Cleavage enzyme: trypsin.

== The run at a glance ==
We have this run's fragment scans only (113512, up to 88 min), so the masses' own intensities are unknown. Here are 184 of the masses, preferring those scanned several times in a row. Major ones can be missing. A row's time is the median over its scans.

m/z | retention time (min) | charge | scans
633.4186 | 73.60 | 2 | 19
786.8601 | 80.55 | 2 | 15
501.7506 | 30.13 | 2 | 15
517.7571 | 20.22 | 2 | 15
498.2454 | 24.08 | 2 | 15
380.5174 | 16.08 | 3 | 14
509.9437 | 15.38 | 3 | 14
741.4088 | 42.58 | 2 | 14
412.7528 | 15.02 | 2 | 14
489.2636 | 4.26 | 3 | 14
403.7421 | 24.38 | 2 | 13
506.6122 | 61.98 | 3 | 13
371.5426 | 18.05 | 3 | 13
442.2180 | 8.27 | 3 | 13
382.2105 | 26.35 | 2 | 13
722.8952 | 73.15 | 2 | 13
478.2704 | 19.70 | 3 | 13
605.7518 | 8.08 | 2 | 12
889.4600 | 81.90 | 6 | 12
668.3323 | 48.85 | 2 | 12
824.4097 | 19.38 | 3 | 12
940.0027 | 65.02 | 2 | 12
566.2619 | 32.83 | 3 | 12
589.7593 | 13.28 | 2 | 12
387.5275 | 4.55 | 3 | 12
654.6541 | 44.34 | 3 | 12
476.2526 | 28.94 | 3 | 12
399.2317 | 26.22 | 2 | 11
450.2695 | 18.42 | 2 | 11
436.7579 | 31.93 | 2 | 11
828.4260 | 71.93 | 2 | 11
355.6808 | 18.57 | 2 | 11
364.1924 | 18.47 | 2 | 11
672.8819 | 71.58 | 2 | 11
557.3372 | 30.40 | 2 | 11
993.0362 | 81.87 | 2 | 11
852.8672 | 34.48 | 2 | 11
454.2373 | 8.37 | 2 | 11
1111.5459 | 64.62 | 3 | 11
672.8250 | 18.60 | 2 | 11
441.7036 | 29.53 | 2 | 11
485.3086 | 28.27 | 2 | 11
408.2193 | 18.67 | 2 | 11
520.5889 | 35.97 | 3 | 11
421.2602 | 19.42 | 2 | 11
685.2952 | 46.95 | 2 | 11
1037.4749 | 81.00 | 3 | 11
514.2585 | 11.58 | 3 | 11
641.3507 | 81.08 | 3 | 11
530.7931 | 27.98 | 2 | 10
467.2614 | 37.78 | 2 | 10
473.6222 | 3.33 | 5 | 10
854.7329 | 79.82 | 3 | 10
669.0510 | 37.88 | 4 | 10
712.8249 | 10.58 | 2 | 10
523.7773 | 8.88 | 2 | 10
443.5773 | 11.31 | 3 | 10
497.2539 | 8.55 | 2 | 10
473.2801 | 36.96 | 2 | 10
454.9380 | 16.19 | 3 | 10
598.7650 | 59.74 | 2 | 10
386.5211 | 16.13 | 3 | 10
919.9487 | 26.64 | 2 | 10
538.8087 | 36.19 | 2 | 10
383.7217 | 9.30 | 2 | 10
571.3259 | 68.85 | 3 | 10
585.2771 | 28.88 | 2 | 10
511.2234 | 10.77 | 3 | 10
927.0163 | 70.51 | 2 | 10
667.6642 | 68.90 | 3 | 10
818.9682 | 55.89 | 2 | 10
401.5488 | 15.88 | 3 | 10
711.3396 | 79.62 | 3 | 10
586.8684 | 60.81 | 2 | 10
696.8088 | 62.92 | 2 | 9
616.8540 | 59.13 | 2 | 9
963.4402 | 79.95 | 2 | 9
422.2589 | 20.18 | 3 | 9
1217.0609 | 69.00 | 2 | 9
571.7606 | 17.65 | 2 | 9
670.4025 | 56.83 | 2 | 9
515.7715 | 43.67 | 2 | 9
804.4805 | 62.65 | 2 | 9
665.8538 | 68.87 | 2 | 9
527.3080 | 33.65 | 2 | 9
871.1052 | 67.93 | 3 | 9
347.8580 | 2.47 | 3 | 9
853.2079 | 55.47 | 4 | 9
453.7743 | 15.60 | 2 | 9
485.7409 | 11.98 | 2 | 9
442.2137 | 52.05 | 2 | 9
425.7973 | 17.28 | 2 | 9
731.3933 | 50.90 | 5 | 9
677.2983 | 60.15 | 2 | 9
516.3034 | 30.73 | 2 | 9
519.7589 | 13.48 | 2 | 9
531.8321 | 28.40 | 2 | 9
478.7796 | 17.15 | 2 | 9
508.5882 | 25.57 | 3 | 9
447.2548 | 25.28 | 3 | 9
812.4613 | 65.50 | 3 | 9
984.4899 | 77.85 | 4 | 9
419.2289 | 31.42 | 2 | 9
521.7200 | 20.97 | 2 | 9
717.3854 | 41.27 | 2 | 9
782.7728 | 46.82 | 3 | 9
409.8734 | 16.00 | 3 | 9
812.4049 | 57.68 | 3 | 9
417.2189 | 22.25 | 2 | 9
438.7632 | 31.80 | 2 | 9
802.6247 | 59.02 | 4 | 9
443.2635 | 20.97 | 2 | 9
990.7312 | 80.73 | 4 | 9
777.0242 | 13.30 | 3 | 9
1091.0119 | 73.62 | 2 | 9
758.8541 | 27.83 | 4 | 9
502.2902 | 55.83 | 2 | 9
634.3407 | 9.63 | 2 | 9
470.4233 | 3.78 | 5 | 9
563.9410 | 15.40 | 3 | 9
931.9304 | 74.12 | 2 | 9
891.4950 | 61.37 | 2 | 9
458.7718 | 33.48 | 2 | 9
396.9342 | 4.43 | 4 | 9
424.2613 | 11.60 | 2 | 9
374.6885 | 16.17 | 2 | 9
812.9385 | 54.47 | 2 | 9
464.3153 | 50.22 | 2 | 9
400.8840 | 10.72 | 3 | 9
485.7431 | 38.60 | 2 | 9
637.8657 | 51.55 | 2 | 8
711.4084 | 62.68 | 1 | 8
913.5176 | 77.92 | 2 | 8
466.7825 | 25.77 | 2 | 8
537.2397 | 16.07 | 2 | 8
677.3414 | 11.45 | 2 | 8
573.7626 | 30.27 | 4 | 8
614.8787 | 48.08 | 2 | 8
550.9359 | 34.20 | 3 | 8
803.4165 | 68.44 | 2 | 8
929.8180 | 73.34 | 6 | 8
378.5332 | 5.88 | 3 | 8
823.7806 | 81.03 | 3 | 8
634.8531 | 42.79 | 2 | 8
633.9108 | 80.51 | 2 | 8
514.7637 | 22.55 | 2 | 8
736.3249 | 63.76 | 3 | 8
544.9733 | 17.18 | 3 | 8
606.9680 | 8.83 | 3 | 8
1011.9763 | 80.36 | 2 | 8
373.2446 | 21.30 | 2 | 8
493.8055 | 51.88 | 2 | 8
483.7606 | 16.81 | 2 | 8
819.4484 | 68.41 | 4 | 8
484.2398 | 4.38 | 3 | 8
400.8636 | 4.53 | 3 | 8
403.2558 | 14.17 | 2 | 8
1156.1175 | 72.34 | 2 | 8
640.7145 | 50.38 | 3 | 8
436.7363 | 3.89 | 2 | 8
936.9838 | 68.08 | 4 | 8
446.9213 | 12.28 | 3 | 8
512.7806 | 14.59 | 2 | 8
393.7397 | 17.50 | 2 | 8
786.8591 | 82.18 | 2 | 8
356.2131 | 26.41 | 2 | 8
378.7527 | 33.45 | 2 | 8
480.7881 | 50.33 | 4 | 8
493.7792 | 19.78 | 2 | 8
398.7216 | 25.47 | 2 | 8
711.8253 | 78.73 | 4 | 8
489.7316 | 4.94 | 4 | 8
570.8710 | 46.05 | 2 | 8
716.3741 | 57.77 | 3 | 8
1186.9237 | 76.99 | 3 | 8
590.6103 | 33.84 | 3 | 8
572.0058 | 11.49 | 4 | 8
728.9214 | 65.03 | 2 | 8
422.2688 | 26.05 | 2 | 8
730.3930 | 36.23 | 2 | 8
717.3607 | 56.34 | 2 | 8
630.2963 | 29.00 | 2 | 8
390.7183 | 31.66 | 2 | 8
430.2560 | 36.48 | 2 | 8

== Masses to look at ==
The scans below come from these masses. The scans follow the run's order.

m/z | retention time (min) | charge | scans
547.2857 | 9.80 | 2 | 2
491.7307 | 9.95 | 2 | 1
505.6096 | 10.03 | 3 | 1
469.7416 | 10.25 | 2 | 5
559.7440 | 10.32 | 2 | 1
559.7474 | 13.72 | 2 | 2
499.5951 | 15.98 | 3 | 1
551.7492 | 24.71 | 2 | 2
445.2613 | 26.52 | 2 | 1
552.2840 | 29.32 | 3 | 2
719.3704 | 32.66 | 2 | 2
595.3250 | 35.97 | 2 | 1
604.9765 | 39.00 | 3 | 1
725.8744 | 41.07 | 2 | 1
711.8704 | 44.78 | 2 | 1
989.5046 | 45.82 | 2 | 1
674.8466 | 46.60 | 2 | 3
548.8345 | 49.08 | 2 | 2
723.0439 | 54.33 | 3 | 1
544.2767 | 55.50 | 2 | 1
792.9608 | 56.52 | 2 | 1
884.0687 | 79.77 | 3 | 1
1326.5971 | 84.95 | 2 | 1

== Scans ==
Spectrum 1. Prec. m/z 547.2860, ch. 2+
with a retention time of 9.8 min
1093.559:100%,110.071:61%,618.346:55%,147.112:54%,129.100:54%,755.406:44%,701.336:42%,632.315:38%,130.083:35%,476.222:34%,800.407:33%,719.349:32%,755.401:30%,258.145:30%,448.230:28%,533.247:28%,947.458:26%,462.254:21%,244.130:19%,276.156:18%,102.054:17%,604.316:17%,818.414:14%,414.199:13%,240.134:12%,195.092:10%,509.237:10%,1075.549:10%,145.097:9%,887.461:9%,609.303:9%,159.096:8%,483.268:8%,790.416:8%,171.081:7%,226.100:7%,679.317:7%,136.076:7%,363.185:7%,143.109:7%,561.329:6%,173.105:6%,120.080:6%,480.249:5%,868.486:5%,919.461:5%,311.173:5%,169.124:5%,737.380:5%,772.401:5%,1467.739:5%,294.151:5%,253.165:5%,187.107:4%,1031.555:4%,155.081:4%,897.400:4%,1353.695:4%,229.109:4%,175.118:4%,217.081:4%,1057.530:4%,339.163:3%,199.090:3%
Best match: [-17.0265]-QNIHGVSVEK (secure)
Labelled peaks:
mz,ion
1093.559,prec+
110.071,H immonium
618.346,y(6)+
147.112,y(1)+
755.406,y(7)+
701.336,b(7)-H2O+
632.315,b(6)+
476.222,b(4)+
800.407,b(8)-H2O+
719.349,b(7)+
258.145,y(2)-H2O+
448.230,a(4)+
533.247,b(5)+
947.458,b(9)+
462.254,y(4)+
244.130,internal GVS
276.156,y(2)+
102.054,E immonium
604.316,a(6)+
818.414,b(8)+
790.416,a(8)+
561.329,y(5)+
868.486,y(8)+
919.461,a(9)+
311.173,a(3)+
187.107,internal VS
339.163,b(3)+

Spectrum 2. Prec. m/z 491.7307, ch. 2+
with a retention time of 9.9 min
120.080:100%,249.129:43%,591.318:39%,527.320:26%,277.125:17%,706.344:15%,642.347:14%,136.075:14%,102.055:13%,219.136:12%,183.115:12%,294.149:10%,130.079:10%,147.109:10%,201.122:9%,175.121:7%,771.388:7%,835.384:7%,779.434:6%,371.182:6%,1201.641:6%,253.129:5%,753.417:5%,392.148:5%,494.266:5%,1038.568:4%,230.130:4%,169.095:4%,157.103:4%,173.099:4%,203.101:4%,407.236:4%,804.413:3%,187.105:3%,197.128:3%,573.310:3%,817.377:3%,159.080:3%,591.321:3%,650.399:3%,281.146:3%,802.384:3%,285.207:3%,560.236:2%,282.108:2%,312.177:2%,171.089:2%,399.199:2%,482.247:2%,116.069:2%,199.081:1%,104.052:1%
Best match: FEDPSLM[+15.9949]K (secure)
Labelled peaks:
mz,ion
120.080,F immonium
591.318,y(5)+
527.320,y(5)-CH4SO+
277.125,y(2)-NH3+
706.344,y(6)+
642.347,y(6)-CH4SO+
102.055,E immonium
183.115,internal SL-H2O
294.149,y(2)+
201.122,internal SL
771.388,y(7)-CH4SO+
835.384,y(7)+
392.148,b(3)+
494.266,y(4)+
407.236,y(3)+
573.310,y(5)-H2O+
817.377,y(7)-H2O+
104.052,M immonium

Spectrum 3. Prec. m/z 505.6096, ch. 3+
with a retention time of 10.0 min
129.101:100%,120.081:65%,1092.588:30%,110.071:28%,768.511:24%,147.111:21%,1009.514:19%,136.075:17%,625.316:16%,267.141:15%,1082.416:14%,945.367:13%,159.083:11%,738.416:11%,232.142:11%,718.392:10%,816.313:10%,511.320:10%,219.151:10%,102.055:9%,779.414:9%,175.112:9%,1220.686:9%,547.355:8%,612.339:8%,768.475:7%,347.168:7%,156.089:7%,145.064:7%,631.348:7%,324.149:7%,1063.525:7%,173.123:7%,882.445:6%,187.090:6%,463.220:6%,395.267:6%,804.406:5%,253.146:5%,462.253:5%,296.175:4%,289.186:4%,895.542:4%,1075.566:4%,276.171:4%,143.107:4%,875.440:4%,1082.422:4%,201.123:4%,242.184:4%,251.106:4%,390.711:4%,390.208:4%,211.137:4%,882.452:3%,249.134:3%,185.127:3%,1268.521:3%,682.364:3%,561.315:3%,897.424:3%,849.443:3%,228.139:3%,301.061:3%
Best match: FFKPLNHVQDAAK (secure)
Labelled peaks:
mz,ion
120.081,F immonium
1092.588,y(10)+
110.071,H immonium
147.111,y(1)+
1220.686,y(11)+
631.348,y(6)+
882.445,y(8)+
289.186,y(3)+
1075.566,y(10)-NH3+
201.123,y(2)-NH3+
561.315,internal PLNHV

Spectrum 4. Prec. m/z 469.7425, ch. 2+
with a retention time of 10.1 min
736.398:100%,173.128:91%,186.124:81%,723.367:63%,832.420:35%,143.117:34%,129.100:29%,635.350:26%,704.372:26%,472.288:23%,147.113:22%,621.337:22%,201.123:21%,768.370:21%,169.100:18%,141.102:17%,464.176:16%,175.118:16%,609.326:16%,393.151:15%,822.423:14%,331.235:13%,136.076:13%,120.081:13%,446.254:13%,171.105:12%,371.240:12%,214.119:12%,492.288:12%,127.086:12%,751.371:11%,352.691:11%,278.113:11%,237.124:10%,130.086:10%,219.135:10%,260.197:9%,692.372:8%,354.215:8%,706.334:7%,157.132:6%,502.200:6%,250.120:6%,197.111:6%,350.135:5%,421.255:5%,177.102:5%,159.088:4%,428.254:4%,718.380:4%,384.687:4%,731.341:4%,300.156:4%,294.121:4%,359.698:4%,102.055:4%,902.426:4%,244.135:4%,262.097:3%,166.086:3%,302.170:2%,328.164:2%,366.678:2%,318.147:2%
Best match: TVEYDALK (probable)
Labelled peaks:
mz,ion
173.128,a(2)+
147.113,y(1)+
201.123,b(2)+
609.326,y(5)+
331.235,y(3)+
136.076,Y immonium
130.086,y(1)-NH3+
260.197,y(2)+
350.135,internal YDA
428.254,y(4)-H2O+
300.156,internal DAL
102.055,E immonium
302.170,a(3)+
Another precursor seems to contribute: AVM[+15.9949]EAFVR (2+, m/z 469.74): y(1)+ 175.118, b(3)+ 318.147, y(3)+ 421.255, y(5)+ 621.337, y(6)+ 768.370

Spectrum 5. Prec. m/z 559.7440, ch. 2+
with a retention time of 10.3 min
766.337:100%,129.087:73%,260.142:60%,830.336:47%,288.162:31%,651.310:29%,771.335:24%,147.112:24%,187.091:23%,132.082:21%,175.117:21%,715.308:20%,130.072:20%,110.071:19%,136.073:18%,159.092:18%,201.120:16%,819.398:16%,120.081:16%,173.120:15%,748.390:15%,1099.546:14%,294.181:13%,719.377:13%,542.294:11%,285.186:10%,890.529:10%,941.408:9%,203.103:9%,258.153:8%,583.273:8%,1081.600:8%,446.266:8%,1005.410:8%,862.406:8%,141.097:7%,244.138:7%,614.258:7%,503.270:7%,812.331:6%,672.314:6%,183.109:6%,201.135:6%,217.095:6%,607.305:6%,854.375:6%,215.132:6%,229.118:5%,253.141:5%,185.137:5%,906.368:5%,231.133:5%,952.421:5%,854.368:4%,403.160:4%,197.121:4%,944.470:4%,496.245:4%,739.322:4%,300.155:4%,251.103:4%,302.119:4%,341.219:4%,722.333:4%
Best match: LSM[+15.9949]GMSSDFK (probable)
Labelled peaks:
mz,ion
771.335,y(7)+
147.112,y(1)+
201.120,b(2)+
120.081,F immonium
294.181,y(2)+
941.408,y(9)-CH4SO+
583.273,y(5)+
1005.410,y(9)+
854.375,y(8)-CH4SO+
496.245,y(4)+
Another precursor seems to contribute: TWDTYEM[+15.9949]R (2+, m/z 559.24): y(1)+ 175.117, b(3)+ 403.160, y(4)+ 614.258, y(5)+ 715.308, y(6)+ 830.336

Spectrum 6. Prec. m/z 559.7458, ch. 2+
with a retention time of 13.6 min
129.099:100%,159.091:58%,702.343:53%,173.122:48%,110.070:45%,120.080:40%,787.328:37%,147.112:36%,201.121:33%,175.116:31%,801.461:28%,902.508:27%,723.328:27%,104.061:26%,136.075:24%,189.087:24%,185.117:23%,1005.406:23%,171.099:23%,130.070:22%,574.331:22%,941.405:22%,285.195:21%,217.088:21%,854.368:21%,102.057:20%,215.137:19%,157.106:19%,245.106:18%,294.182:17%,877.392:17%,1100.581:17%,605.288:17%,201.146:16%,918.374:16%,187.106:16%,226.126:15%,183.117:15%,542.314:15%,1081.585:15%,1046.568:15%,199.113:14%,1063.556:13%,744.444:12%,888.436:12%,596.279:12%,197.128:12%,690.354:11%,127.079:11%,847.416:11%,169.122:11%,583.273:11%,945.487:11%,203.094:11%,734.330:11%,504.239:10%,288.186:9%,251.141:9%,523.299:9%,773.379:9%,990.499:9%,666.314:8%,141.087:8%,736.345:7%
The same precursor as scan 5, but 3 min later. A modification may sit on another residue here, which would move the fragments between the two sites. Shared peaks include that scan's b(2)+, y(1)+, y(2)+, y(5)+ and y(9)+.
Best match: LSMGM[+15.9949]SSDFK (secure)
Labelled peaks:
mz,ion
120.080,F immonium
787.328,y(7)+
147.112,y(1)+
201.121,b(2)+
723.328,y(7)-CH4SO+
1005.406,y(9)+
941.405,y(9)-CH4SO+
854.368,y(8)-CH4SO+
294.182,y(2)+
918.374,y(8)+
583.273,y(5)+
666.314,y(6)-CH4SO+

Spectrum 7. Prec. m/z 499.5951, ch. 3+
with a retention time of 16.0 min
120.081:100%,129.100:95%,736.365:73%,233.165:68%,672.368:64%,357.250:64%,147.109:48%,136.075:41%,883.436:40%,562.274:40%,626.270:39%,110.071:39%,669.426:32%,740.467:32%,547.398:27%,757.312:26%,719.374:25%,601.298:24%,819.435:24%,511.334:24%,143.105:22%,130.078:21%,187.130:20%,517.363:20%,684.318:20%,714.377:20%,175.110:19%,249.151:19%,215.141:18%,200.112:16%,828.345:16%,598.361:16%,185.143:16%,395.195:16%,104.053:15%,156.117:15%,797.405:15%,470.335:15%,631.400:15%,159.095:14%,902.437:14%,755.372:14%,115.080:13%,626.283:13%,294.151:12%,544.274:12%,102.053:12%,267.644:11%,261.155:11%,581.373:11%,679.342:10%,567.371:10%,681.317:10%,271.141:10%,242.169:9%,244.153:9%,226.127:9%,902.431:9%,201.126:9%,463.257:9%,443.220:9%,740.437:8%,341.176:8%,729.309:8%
Best match: GVHAM[+15.9949]GGMAAQIPIK (probable)
Labelled peaks:
mz,ion
129.100,a(2)+
357.250,y(3)+
562.274,b(7)-CH4SO+
626.270,b(7)+
110.071,H immonium
669.426,y(6)+
740.467,y(7)+
757.312,b(8)+
828.345,b(9)+
104.053,M immonium
470.335,y(4)+
294.151,b(3)+
581.373,y(5)-NH3+
271.141,internal AAQ
Another precursor seems to contribute: LFGGNITM[+15.9949]K (2+, m/z 498.76): y(3)+ 395.195, y(6)+ 679.342, y(7)+ 736.365, y(8)+ 883.436

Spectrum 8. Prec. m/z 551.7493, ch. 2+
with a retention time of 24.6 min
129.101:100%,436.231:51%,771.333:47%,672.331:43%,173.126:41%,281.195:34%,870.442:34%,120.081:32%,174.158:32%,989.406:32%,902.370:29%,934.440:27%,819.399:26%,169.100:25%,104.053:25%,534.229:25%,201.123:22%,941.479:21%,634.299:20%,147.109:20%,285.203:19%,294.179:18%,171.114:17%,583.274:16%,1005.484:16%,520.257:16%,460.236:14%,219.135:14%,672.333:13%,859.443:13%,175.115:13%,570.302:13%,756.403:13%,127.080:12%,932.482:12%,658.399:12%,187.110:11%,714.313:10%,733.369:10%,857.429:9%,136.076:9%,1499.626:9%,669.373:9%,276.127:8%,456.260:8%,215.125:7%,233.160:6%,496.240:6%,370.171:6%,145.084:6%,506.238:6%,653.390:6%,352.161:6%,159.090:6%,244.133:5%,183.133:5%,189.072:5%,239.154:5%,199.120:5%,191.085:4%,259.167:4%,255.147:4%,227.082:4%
Relative to scan 5, this peptide measures about 15.99 Da lighter. Shared peaks include that scan's b(2)+, y(2)+, y(4)+, y(5)+ and y(7)+. Moved by the same mass: scan 5's y(9)+ to 989.406.
Best match: LSMGMSSDFK (secure)
Labelled peaks:
mz,ion
129.101,y(1)-H2O+
771.333,y(7)+
173.126,a(2)+
120.081,F immonium
989.406,y(9)+
902.370,y(8)+
104.053,M immonium
201.123,b(2)+
294.179,y(2)+
583.274,y(5)+
714.313,y(6)+
496.240,y(4)+

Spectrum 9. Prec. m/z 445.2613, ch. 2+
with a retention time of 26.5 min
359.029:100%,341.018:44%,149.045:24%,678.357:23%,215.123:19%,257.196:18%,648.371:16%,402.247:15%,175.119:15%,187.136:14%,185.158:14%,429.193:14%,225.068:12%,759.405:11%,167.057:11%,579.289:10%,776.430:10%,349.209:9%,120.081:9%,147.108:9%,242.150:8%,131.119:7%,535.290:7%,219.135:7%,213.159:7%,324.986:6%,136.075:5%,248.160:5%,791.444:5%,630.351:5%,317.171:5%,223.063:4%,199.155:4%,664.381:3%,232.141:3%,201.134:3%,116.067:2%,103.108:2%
Best match: IQLWTTK (probable)
Labelled peaks:
mz,ion
648.371,y(5)+
759.405,y(6)-NH3+
776.430,y(6)+
349.209,y(3)+
242.150,b(2)+
535.290,y(4)+
248.160,y(2)+

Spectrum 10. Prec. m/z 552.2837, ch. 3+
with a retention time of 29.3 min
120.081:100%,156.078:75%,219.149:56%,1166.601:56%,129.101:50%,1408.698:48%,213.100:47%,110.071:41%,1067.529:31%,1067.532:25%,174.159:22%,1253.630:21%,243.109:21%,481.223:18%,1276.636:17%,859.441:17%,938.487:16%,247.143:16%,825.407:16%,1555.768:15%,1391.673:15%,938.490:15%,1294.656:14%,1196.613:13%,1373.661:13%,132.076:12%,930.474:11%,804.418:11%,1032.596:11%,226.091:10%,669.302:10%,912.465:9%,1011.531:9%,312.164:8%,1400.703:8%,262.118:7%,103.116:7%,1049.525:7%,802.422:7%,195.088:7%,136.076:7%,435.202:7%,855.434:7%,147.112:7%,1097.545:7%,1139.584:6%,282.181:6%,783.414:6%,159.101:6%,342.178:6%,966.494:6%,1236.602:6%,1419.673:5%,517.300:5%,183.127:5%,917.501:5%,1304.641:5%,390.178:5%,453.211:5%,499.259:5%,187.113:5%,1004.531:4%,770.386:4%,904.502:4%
Best match: VFNQVEIRPEMVGH (secure)
Labelled peaks:
mz,ion
120.081,F immonium
156.078,y(1)+
219.149,a(2)+
1166.601,y(10)+
1408.698,y(12)+
213.100,y(2)+
110.071,H immonium
1067.529,y(9)+
243.109,internal NQ
1276.636,y(11)-H2O+
938.487,y(8)+
247.143,b(2)+
825.407,y(7)+
1555.768,y(13)+
1391.673,y(12)-NH3+
1294.656,y(11)+
669.302,y(6)+
312.164,y(3)+
262.118,internal FN
1049.525,y(9)-H2O+
195.088,y(2)-H2O+
342.178,internal NQV
390.178,internal FNQ

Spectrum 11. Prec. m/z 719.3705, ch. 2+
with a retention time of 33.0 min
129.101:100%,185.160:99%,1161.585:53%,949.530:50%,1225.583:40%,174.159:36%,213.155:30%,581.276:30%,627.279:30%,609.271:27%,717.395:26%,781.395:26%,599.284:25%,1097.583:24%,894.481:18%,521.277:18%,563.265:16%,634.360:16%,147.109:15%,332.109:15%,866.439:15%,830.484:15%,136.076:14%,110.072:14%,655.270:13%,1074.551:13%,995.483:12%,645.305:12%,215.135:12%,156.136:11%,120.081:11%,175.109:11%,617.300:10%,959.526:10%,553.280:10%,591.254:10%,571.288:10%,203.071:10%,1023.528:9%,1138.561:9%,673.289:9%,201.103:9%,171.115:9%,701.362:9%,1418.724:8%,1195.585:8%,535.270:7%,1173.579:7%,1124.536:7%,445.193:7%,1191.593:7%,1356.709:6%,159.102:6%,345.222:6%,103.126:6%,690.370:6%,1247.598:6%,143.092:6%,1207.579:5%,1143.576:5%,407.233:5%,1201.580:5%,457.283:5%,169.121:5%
Best match: LVSDEIM[+15.9949]INM[+15.9949]IK (probable)
Labelled peaks:
mz,ion
1161.585,y(10)-CH4SO+
1225.583,y(10)+
717.395,y(6)-CH4SO+
781.395,y(6)+
894.481,y(7)+
521.277,y(4)+
634.360,y(5)+
830.484,y(7)-CH4SO+
1074.551,y(9)-CH4SO+
959.526,y(8)-CH4SO+
1023.528,y(8)+
1138.561,y(9)+
1207.579,y(10)-H2O+
407.233,y(3)+

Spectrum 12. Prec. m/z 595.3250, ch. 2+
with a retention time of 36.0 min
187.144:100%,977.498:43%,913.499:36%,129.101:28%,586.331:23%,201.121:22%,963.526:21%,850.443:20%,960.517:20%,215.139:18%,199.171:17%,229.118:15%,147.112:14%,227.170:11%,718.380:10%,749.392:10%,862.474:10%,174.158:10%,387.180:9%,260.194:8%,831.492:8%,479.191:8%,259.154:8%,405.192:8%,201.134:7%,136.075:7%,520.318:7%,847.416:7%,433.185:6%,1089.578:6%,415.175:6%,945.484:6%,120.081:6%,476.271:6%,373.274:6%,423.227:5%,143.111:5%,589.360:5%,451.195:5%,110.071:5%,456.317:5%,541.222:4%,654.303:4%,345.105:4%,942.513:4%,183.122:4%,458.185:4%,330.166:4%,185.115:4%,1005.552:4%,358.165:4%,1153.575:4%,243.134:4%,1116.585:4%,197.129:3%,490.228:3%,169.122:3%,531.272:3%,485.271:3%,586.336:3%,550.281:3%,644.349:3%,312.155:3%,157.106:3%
Best match: VEELELSELK selected as M+1 (secure)
Labelled peaks:
mz,ion
129.101,y(1)-H2O+
201.121,a(2)+
960.517,y(8)+
229.118,b(2)+
147.112,y(1)+
260.194,y(2)+
831.492,y(7)+
1089.578,y(9)+
476.271,y(4)+
589.360,y(5)+
942.513,y(8)-H2O+
330.166,a(3)+
358.165,b(3)+

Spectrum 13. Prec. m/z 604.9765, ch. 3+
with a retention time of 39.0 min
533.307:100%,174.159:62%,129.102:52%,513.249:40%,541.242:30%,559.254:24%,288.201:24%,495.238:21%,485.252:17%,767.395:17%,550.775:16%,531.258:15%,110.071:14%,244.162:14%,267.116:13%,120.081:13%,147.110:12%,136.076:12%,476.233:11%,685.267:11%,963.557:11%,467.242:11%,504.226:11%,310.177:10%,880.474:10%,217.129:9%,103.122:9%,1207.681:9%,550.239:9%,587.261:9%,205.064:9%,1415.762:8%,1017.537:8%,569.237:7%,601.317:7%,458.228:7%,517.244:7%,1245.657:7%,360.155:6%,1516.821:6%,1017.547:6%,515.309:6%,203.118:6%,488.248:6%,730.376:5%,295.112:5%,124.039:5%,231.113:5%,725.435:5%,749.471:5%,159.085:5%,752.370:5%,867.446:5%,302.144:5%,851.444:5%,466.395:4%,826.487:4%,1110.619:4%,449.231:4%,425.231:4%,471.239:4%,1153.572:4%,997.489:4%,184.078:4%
Best match: M[+15.9949]FTGIVEHIGTVAEYK selected as M+2 (probable)
Labelled peaks:
mz,ion
129.102,y(1)-H2O+
767.395,y(7)+
110.071,H immonium
267.116,a(2)+
120.081,F immonium
136.076,Y immonium
310.177,y(2)+
880.474,y(8)+
1415.762,y(13)+
1017.537,y(9)+
1245.657,y(11)+
1516.821,y(14)+
730.376,b(7)-CH4SO+
295.112,b(2)+
231.113,b(2)-CH4SO+

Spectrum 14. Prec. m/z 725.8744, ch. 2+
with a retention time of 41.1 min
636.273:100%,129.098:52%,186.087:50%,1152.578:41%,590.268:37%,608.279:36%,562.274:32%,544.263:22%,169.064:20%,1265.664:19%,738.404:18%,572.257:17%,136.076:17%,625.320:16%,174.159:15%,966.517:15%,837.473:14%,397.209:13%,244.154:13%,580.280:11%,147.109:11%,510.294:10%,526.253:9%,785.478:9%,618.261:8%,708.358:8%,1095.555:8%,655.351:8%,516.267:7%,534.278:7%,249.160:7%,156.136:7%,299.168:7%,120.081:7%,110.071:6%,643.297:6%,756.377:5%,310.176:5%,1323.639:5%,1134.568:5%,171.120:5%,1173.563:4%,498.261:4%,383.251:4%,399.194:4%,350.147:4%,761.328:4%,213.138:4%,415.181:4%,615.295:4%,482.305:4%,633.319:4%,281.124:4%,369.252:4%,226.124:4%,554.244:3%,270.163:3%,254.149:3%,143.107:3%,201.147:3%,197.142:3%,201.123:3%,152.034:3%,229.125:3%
Best match: GQLGEEVIDISYK (secure)
Labelled peaks:
mz,ion
186.087,b(2)+
1152.578,y(10)+
169.064,b(2)-NH3+
1265.664,y(11)+
738.404,y(6)+
136.076,Y immonium
625.320,y(5)+
966.517,y(8)+
837.473,y(7)+
397.209,y(3)+
510.294,y(4)+
1095.555,y(9)+
299.168,b(3)+
310.176,y(2)+
1134.568,y(10)-H2O+
415.181,internal GEEV

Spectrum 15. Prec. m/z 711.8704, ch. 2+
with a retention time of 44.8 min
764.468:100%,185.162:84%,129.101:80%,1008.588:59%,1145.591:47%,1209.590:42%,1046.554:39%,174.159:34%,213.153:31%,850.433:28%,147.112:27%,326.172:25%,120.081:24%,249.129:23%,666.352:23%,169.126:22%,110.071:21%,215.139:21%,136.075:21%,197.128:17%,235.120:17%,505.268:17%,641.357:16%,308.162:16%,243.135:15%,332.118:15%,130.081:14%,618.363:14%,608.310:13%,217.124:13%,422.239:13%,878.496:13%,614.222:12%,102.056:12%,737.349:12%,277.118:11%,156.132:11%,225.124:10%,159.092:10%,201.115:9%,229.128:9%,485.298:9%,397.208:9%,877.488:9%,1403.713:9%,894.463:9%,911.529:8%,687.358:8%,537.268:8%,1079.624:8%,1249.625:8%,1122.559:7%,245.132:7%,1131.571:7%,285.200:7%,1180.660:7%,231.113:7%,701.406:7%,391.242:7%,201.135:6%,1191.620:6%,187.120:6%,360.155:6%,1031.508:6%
Best match: LVSDEIM[+15.9949]INMIK selected as M+1 (favoured)
Labelled peaks:
mz,ion
185.162,a(2)+
1145.591,y(10)-CH4SO+
1209.590,y(10)+
147.112,y(1)+
618.363,y(5)+
878.496,y(7)+
102.056,E immonium
397.208,b(4)-H2O+
1122.559,y(9)+
701.406,y(6)-CH4SO+
391.242,y(3)+
1031.508,b(9)+

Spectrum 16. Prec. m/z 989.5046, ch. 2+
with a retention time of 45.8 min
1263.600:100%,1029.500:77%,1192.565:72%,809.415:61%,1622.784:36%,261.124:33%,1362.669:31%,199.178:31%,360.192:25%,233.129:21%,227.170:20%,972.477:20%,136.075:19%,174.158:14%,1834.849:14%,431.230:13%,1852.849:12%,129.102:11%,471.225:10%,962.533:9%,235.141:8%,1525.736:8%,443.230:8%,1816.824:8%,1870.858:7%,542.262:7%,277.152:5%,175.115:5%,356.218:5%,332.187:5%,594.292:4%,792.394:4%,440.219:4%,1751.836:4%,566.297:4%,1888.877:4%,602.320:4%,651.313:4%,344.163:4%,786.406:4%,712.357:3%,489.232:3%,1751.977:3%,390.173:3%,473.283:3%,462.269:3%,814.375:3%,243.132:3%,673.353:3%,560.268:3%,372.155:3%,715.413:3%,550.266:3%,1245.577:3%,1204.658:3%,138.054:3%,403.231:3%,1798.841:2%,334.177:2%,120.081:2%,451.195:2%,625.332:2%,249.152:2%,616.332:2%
Best match: LIEPYVAYGYPSYSTVR (secure)
Labelled peaks:
mz,ion
1263.600,y(11)+
1029.500,y(9)+
1192.565,y(10)+
809.415,y(7)+
1622.784,y(14)+
261.124,internal PY
1362.669,y(12)+
199.178,a(2)+
360.192,internal PYV
233.129,internal PY-CO
972.477,y(8)+
136.075,Y immonium
431.230,internal PYVA
1525.736,y(13)+
356.218,b(3)+
594.292,internal PYVAY
792.394,y(7)-NH3+
1751.836,y(15)+
651.313,internal PYVAYG
712.357,y(6)+
489.232,internal EPYV
462.269,y(4)+
243.132,internal IE
334.177,internal YVA
625.332,y(5)+
616.332,b(5)+

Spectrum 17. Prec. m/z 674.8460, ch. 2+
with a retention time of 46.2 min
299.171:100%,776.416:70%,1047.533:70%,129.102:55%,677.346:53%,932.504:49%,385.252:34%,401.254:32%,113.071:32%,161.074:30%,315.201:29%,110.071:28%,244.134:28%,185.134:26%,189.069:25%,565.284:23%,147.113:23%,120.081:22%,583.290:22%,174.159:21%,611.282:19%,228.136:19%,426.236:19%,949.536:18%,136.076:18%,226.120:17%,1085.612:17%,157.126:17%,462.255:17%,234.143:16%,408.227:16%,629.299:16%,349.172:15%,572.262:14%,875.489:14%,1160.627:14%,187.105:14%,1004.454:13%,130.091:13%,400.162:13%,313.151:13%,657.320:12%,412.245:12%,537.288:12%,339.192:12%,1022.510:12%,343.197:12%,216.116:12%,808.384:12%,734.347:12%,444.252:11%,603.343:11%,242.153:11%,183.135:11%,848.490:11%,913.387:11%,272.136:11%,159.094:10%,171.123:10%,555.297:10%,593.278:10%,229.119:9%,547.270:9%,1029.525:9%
Best match: GMIDGVVSQLDSK (probable)
Labelled peaks:
mz,ion
776.416,y(7)+
1047.533,y(10)+
129.102,y(1)-H2O+
677.346,y(6)+
932.504,y(9)+
161.074,a(2)+
189.069,b(2)+
147.113,y(1)+
462.255,y(4)+
234.143,y(2)+
349.172,y(3)+
875.489,y(8)+
1160.627,y(11)+
343.197,internal GVVS
1029.525,y(10)-H2O+
Another precursor seems to contribute: DFHTAIDFGVVK (2+, m/z 674.85): b(3)+ 400.162, y(8)+ 848.490, y(9)+ 949.536, b(9)+ 1004.454

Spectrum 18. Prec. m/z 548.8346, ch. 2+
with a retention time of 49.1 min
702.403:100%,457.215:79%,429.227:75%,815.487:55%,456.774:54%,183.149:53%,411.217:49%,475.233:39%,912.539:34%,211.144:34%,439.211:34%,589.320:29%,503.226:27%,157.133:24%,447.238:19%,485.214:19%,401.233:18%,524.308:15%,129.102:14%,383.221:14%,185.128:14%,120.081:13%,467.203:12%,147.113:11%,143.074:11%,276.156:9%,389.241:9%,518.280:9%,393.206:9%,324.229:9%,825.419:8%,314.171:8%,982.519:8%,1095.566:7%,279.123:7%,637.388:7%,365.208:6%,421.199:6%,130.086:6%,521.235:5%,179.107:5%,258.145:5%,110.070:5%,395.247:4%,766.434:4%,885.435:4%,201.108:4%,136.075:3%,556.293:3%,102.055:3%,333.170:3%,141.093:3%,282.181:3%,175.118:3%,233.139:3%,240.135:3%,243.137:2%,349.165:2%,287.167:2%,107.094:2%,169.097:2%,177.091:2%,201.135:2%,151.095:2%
Best match: LAPLLAEIEK (secure)
Labelled peaks:
mz,ion
702.403,y(6)+
815.487,y(7)+
456.774,y(8)++
912.539,y(8)+
589.320,y(5)+
157.133,a(2)+
524.308,internal PLLAE
129.102,y(1)-H2O+
185.128,b(2)+
147.113,y(1)+
276.156,y(2)+
389.241,y(3)+
518.280,y(4)+
324.229,internal PLL
314.171,internal LAE
637.388,internal PLLAEI
130.086,y(1)-NH3+
258.145,y(2)-H2O+
102.055,E immonium
282.181,b(3)+

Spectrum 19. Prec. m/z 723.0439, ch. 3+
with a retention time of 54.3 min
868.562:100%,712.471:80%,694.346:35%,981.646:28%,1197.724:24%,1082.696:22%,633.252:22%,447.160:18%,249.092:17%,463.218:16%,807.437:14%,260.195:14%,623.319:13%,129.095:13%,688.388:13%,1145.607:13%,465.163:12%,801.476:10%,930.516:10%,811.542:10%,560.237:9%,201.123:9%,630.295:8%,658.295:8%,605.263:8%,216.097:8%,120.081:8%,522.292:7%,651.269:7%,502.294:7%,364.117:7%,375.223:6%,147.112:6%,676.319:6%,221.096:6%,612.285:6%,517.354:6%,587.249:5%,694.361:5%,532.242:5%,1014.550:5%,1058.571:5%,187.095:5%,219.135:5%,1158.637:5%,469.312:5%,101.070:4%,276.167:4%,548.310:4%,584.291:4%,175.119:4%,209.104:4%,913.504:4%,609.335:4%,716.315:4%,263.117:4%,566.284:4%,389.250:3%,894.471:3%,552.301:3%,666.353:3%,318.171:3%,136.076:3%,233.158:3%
Best match: HAIETAAISQSQEIAEDLLK (secure)
Labelled peaks:
mz,ion
694.346,b(7)+
807.437,b(8)+
260.195,y(2)+
623.319,b(6)+
688.388,y(6)+
1145.607,y(10)+
801.476,y(7)+
930.516,y(8)+
147.112,y(1)+
1058.571,y(9)+
101.070,Q immonium
209.104,b(2)+
894.471,b(9)+
666.353,a(7)+
Another precursor seems to contribute: M[+15.9949]TDTIGVPILLTR (2+, m/z 723.40): y(1)+ 175.119, b(2)+ 249.092, y(2)+ 276.167, b(3)+ 364.117, y(3)+ 389.250, b(4)+ 465.163, y(6)+ 712.471, y(7)+ 811.542, y(8)+ 868.562, y(9)+ 981.646, y(10)+ 1082.696, y(11)+ 1197.724

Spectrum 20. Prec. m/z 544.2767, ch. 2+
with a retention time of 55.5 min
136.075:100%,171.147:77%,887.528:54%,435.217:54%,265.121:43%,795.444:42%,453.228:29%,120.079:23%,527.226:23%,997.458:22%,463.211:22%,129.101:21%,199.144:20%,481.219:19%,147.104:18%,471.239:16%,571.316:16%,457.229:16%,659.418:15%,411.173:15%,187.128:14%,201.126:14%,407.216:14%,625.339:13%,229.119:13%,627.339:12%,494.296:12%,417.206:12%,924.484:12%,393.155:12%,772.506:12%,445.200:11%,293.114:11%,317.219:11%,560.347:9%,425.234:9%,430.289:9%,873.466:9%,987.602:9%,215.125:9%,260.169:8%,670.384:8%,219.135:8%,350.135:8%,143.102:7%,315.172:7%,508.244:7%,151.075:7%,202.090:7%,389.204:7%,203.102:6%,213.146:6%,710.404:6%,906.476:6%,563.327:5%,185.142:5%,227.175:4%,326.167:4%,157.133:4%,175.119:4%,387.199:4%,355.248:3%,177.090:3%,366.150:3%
Best match: YEGIMSFLK (secure)
Labelled peaks:
mz,ion
136.075,Y immonium
265.121,a(2)+
795.444,y(7)+
120.079,F immonium
129.101,y(1)-H2O+
625.339,y(5)+
494.296,y(4)+
924.484,y(8)+
293.114,b(2)+
350.135,b(3)+
906.476,y(8)-H2O+
366.150,internal MSF

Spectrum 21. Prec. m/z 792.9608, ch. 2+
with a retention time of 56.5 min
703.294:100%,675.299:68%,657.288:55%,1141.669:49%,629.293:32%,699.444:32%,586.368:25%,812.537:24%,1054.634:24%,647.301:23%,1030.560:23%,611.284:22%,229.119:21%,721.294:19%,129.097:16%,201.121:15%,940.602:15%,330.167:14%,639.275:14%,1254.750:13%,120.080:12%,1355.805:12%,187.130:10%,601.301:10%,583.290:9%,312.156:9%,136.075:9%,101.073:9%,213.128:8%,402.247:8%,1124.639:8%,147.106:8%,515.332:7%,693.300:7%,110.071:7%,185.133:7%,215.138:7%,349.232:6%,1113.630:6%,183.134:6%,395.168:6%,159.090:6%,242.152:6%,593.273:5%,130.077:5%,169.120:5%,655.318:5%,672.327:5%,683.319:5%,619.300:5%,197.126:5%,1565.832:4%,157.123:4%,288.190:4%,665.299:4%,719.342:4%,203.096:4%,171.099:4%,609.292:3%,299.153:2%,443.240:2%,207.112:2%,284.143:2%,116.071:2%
Best match: VETLSNQLLALNLR selected as M+1 (secure)
Labelled peaks:
mz,ion
1141.669,y(10)+
699.444,y(6)+
586.368,y(5)+
812.537,y(7)+
1054.634,y(9)+
229.119,b(2)+
201.121,a(2)+
940.602,y(8)+
330.167,b(3)+
1254.750,y(11)+
1355.805,y(12)+
312.156,b(3)-H2O+
402.247,y(3)+
1124.639,y(10)-NH3+
515.332,y(4)+

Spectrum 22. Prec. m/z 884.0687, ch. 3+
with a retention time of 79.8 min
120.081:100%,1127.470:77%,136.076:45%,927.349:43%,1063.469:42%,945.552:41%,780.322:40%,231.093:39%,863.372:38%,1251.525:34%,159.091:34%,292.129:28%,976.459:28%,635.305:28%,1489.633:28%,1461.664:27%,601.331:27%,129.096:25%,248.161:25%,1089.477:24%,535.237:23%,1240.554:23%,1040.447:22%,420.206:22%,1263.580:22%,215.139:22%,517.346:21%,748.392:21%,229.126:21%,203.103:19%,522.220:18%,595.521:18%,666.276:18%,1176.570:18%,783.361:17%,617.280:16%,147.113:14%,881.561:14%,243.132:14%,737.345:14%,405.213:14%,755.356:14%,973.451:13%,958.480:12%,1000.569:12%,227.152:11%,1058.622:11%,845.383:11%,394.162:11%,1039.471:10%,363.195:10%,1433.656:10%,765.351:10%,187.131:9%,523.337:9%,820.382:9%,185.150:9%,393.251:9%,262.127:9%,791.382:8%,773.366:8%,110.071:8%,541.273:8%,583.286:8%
Best match: TEYQLLDIDDGFLSLM[+15.9949]NMDGDTK (secure)
Labelled peaks:
mz,ion
120.081,F immonium
1127.470,y(10)+
136.076,Y immonium
927.349,y(8)+
1063.469,y(10)-CH4SO+
780.322,y(7)+
231.093,b(2)+
292.129,internal YQ
635.305,b(5)+
248.161,y(2)+
535.237,y(5)+
1240.554,y(11)+
1040.447,y(9)+
420.206,y(4)+
1263.580,b(11)+
748.392,b(6)+
203.103,a(2)+
522.220,b(4)+
666.276,y(6)+
147.113,y(1)+
405.213,internal YQL
958.480,b(8)-H2O+
394.162,b(3)+

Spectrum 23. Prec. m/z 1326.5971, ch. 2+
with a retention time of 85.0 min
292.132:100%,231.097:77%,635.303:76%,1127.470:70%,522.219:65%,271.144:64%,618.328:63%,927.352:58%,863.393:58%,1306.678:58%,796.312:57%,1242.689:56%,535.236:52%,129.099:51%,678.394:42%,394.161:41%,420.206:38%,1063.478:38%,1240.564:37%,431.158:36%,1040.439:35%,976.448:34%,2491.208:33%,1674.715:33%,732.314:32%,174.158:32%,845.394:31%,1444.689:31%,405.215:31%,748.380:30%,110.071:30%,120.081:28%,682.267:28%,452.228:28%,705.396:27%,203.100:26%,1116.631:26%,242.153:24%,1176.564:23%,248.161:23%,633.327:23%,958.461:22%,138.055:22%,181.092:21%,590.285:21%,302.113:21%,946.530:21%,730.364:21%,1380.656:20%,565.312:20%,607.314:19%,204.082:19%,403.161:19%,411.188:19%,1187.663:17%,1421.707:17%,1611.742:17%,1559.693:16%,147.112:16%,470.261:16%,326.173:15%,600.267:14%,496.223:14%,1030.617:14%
Best match: TEYQLLDIDDGFLSLMNM[+15.9949]DGDTK selected as M+2 (secure)
Labelled peaks:
mz,ion
231.097,b(2)+
635.303,b(5)+
1127.470,y(10)+
522.219,b(4)+
927.352,y(8)+
796.312,y(7)+
535.236,y(5)+
394.161,b(3)+
420.206,y(4)+
1063.478,y(10)-CH4SO+
1240.564,y(11)+
1040.439,y(9)+
1674.715,y(15)+
732.314,y(7)-CH4SO+
845.394,b(7)-H2O+
405.215,internal YQL
748.380,b(6)+
120.081,F immonium
682.267,y(6)+
203.100,a(2)+
1176.564,y(11)-CH4SO+
248.161,y(2)+
1559.693,y(14)+
147.112,y(1)+
470.261,internal QLLD

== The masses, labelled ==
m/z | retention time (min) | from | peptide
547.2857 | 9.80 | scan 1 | [-17.0265]-QNIHGVSVEK
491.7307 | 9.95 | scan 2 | FEDPSLM[+15.9949]K
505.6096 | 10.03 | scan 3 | FFKPLNHVQDAAK
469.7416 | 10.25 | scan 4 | TVEYDALK
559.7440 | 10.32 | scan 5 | LSM[+15.9949]GMSSDFK
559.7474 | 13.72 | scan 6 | LSMGM[+15.9949]SSDFK
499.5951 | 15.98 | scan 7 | GVHAM[+15.9949]GGMAAQIPIK
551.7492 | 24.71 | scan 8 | LSMGMSSDFK
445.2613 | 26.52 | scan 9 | IQLWTTK
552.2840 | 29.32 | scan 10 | VFNQVEIRPEMVGH
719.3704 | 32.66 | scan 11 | LVSDEIM[+15.9949]INM[+15.9949]IK
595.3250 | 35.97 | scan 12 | VEELELSELK selected as M+1
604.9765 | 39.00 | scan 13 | M[+15.9949]FTGIVEHIGTVAEYK selected as M+2
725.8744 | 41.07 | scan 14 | GQLGEEVIDISYK
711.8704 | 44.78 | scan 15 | LVSDEIM[+15.9949]INMIK selected as M+1 (uncertain)
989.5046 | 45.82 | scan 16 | LIEPYVAYGYPSYSTVR
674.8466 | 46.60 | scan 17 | GMIDGVVSQLDSK
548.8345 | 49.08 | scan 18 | LAPLLAEIEK
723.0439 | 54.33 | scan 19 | HAIETAAISQSQEIAEDLLK
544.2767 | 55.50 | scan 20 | YEGIMSFLK
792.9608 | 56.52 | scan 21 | VETLSNQLLALNLR selected as M+1
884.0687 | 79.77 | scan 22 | TEYQLLDIDDGFLSLM[+15.9949]NMDGDTK
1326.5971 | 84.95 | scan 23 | TEYQLLDIDDGFLSLMNM[+15.9949]DGDTK selected as M+2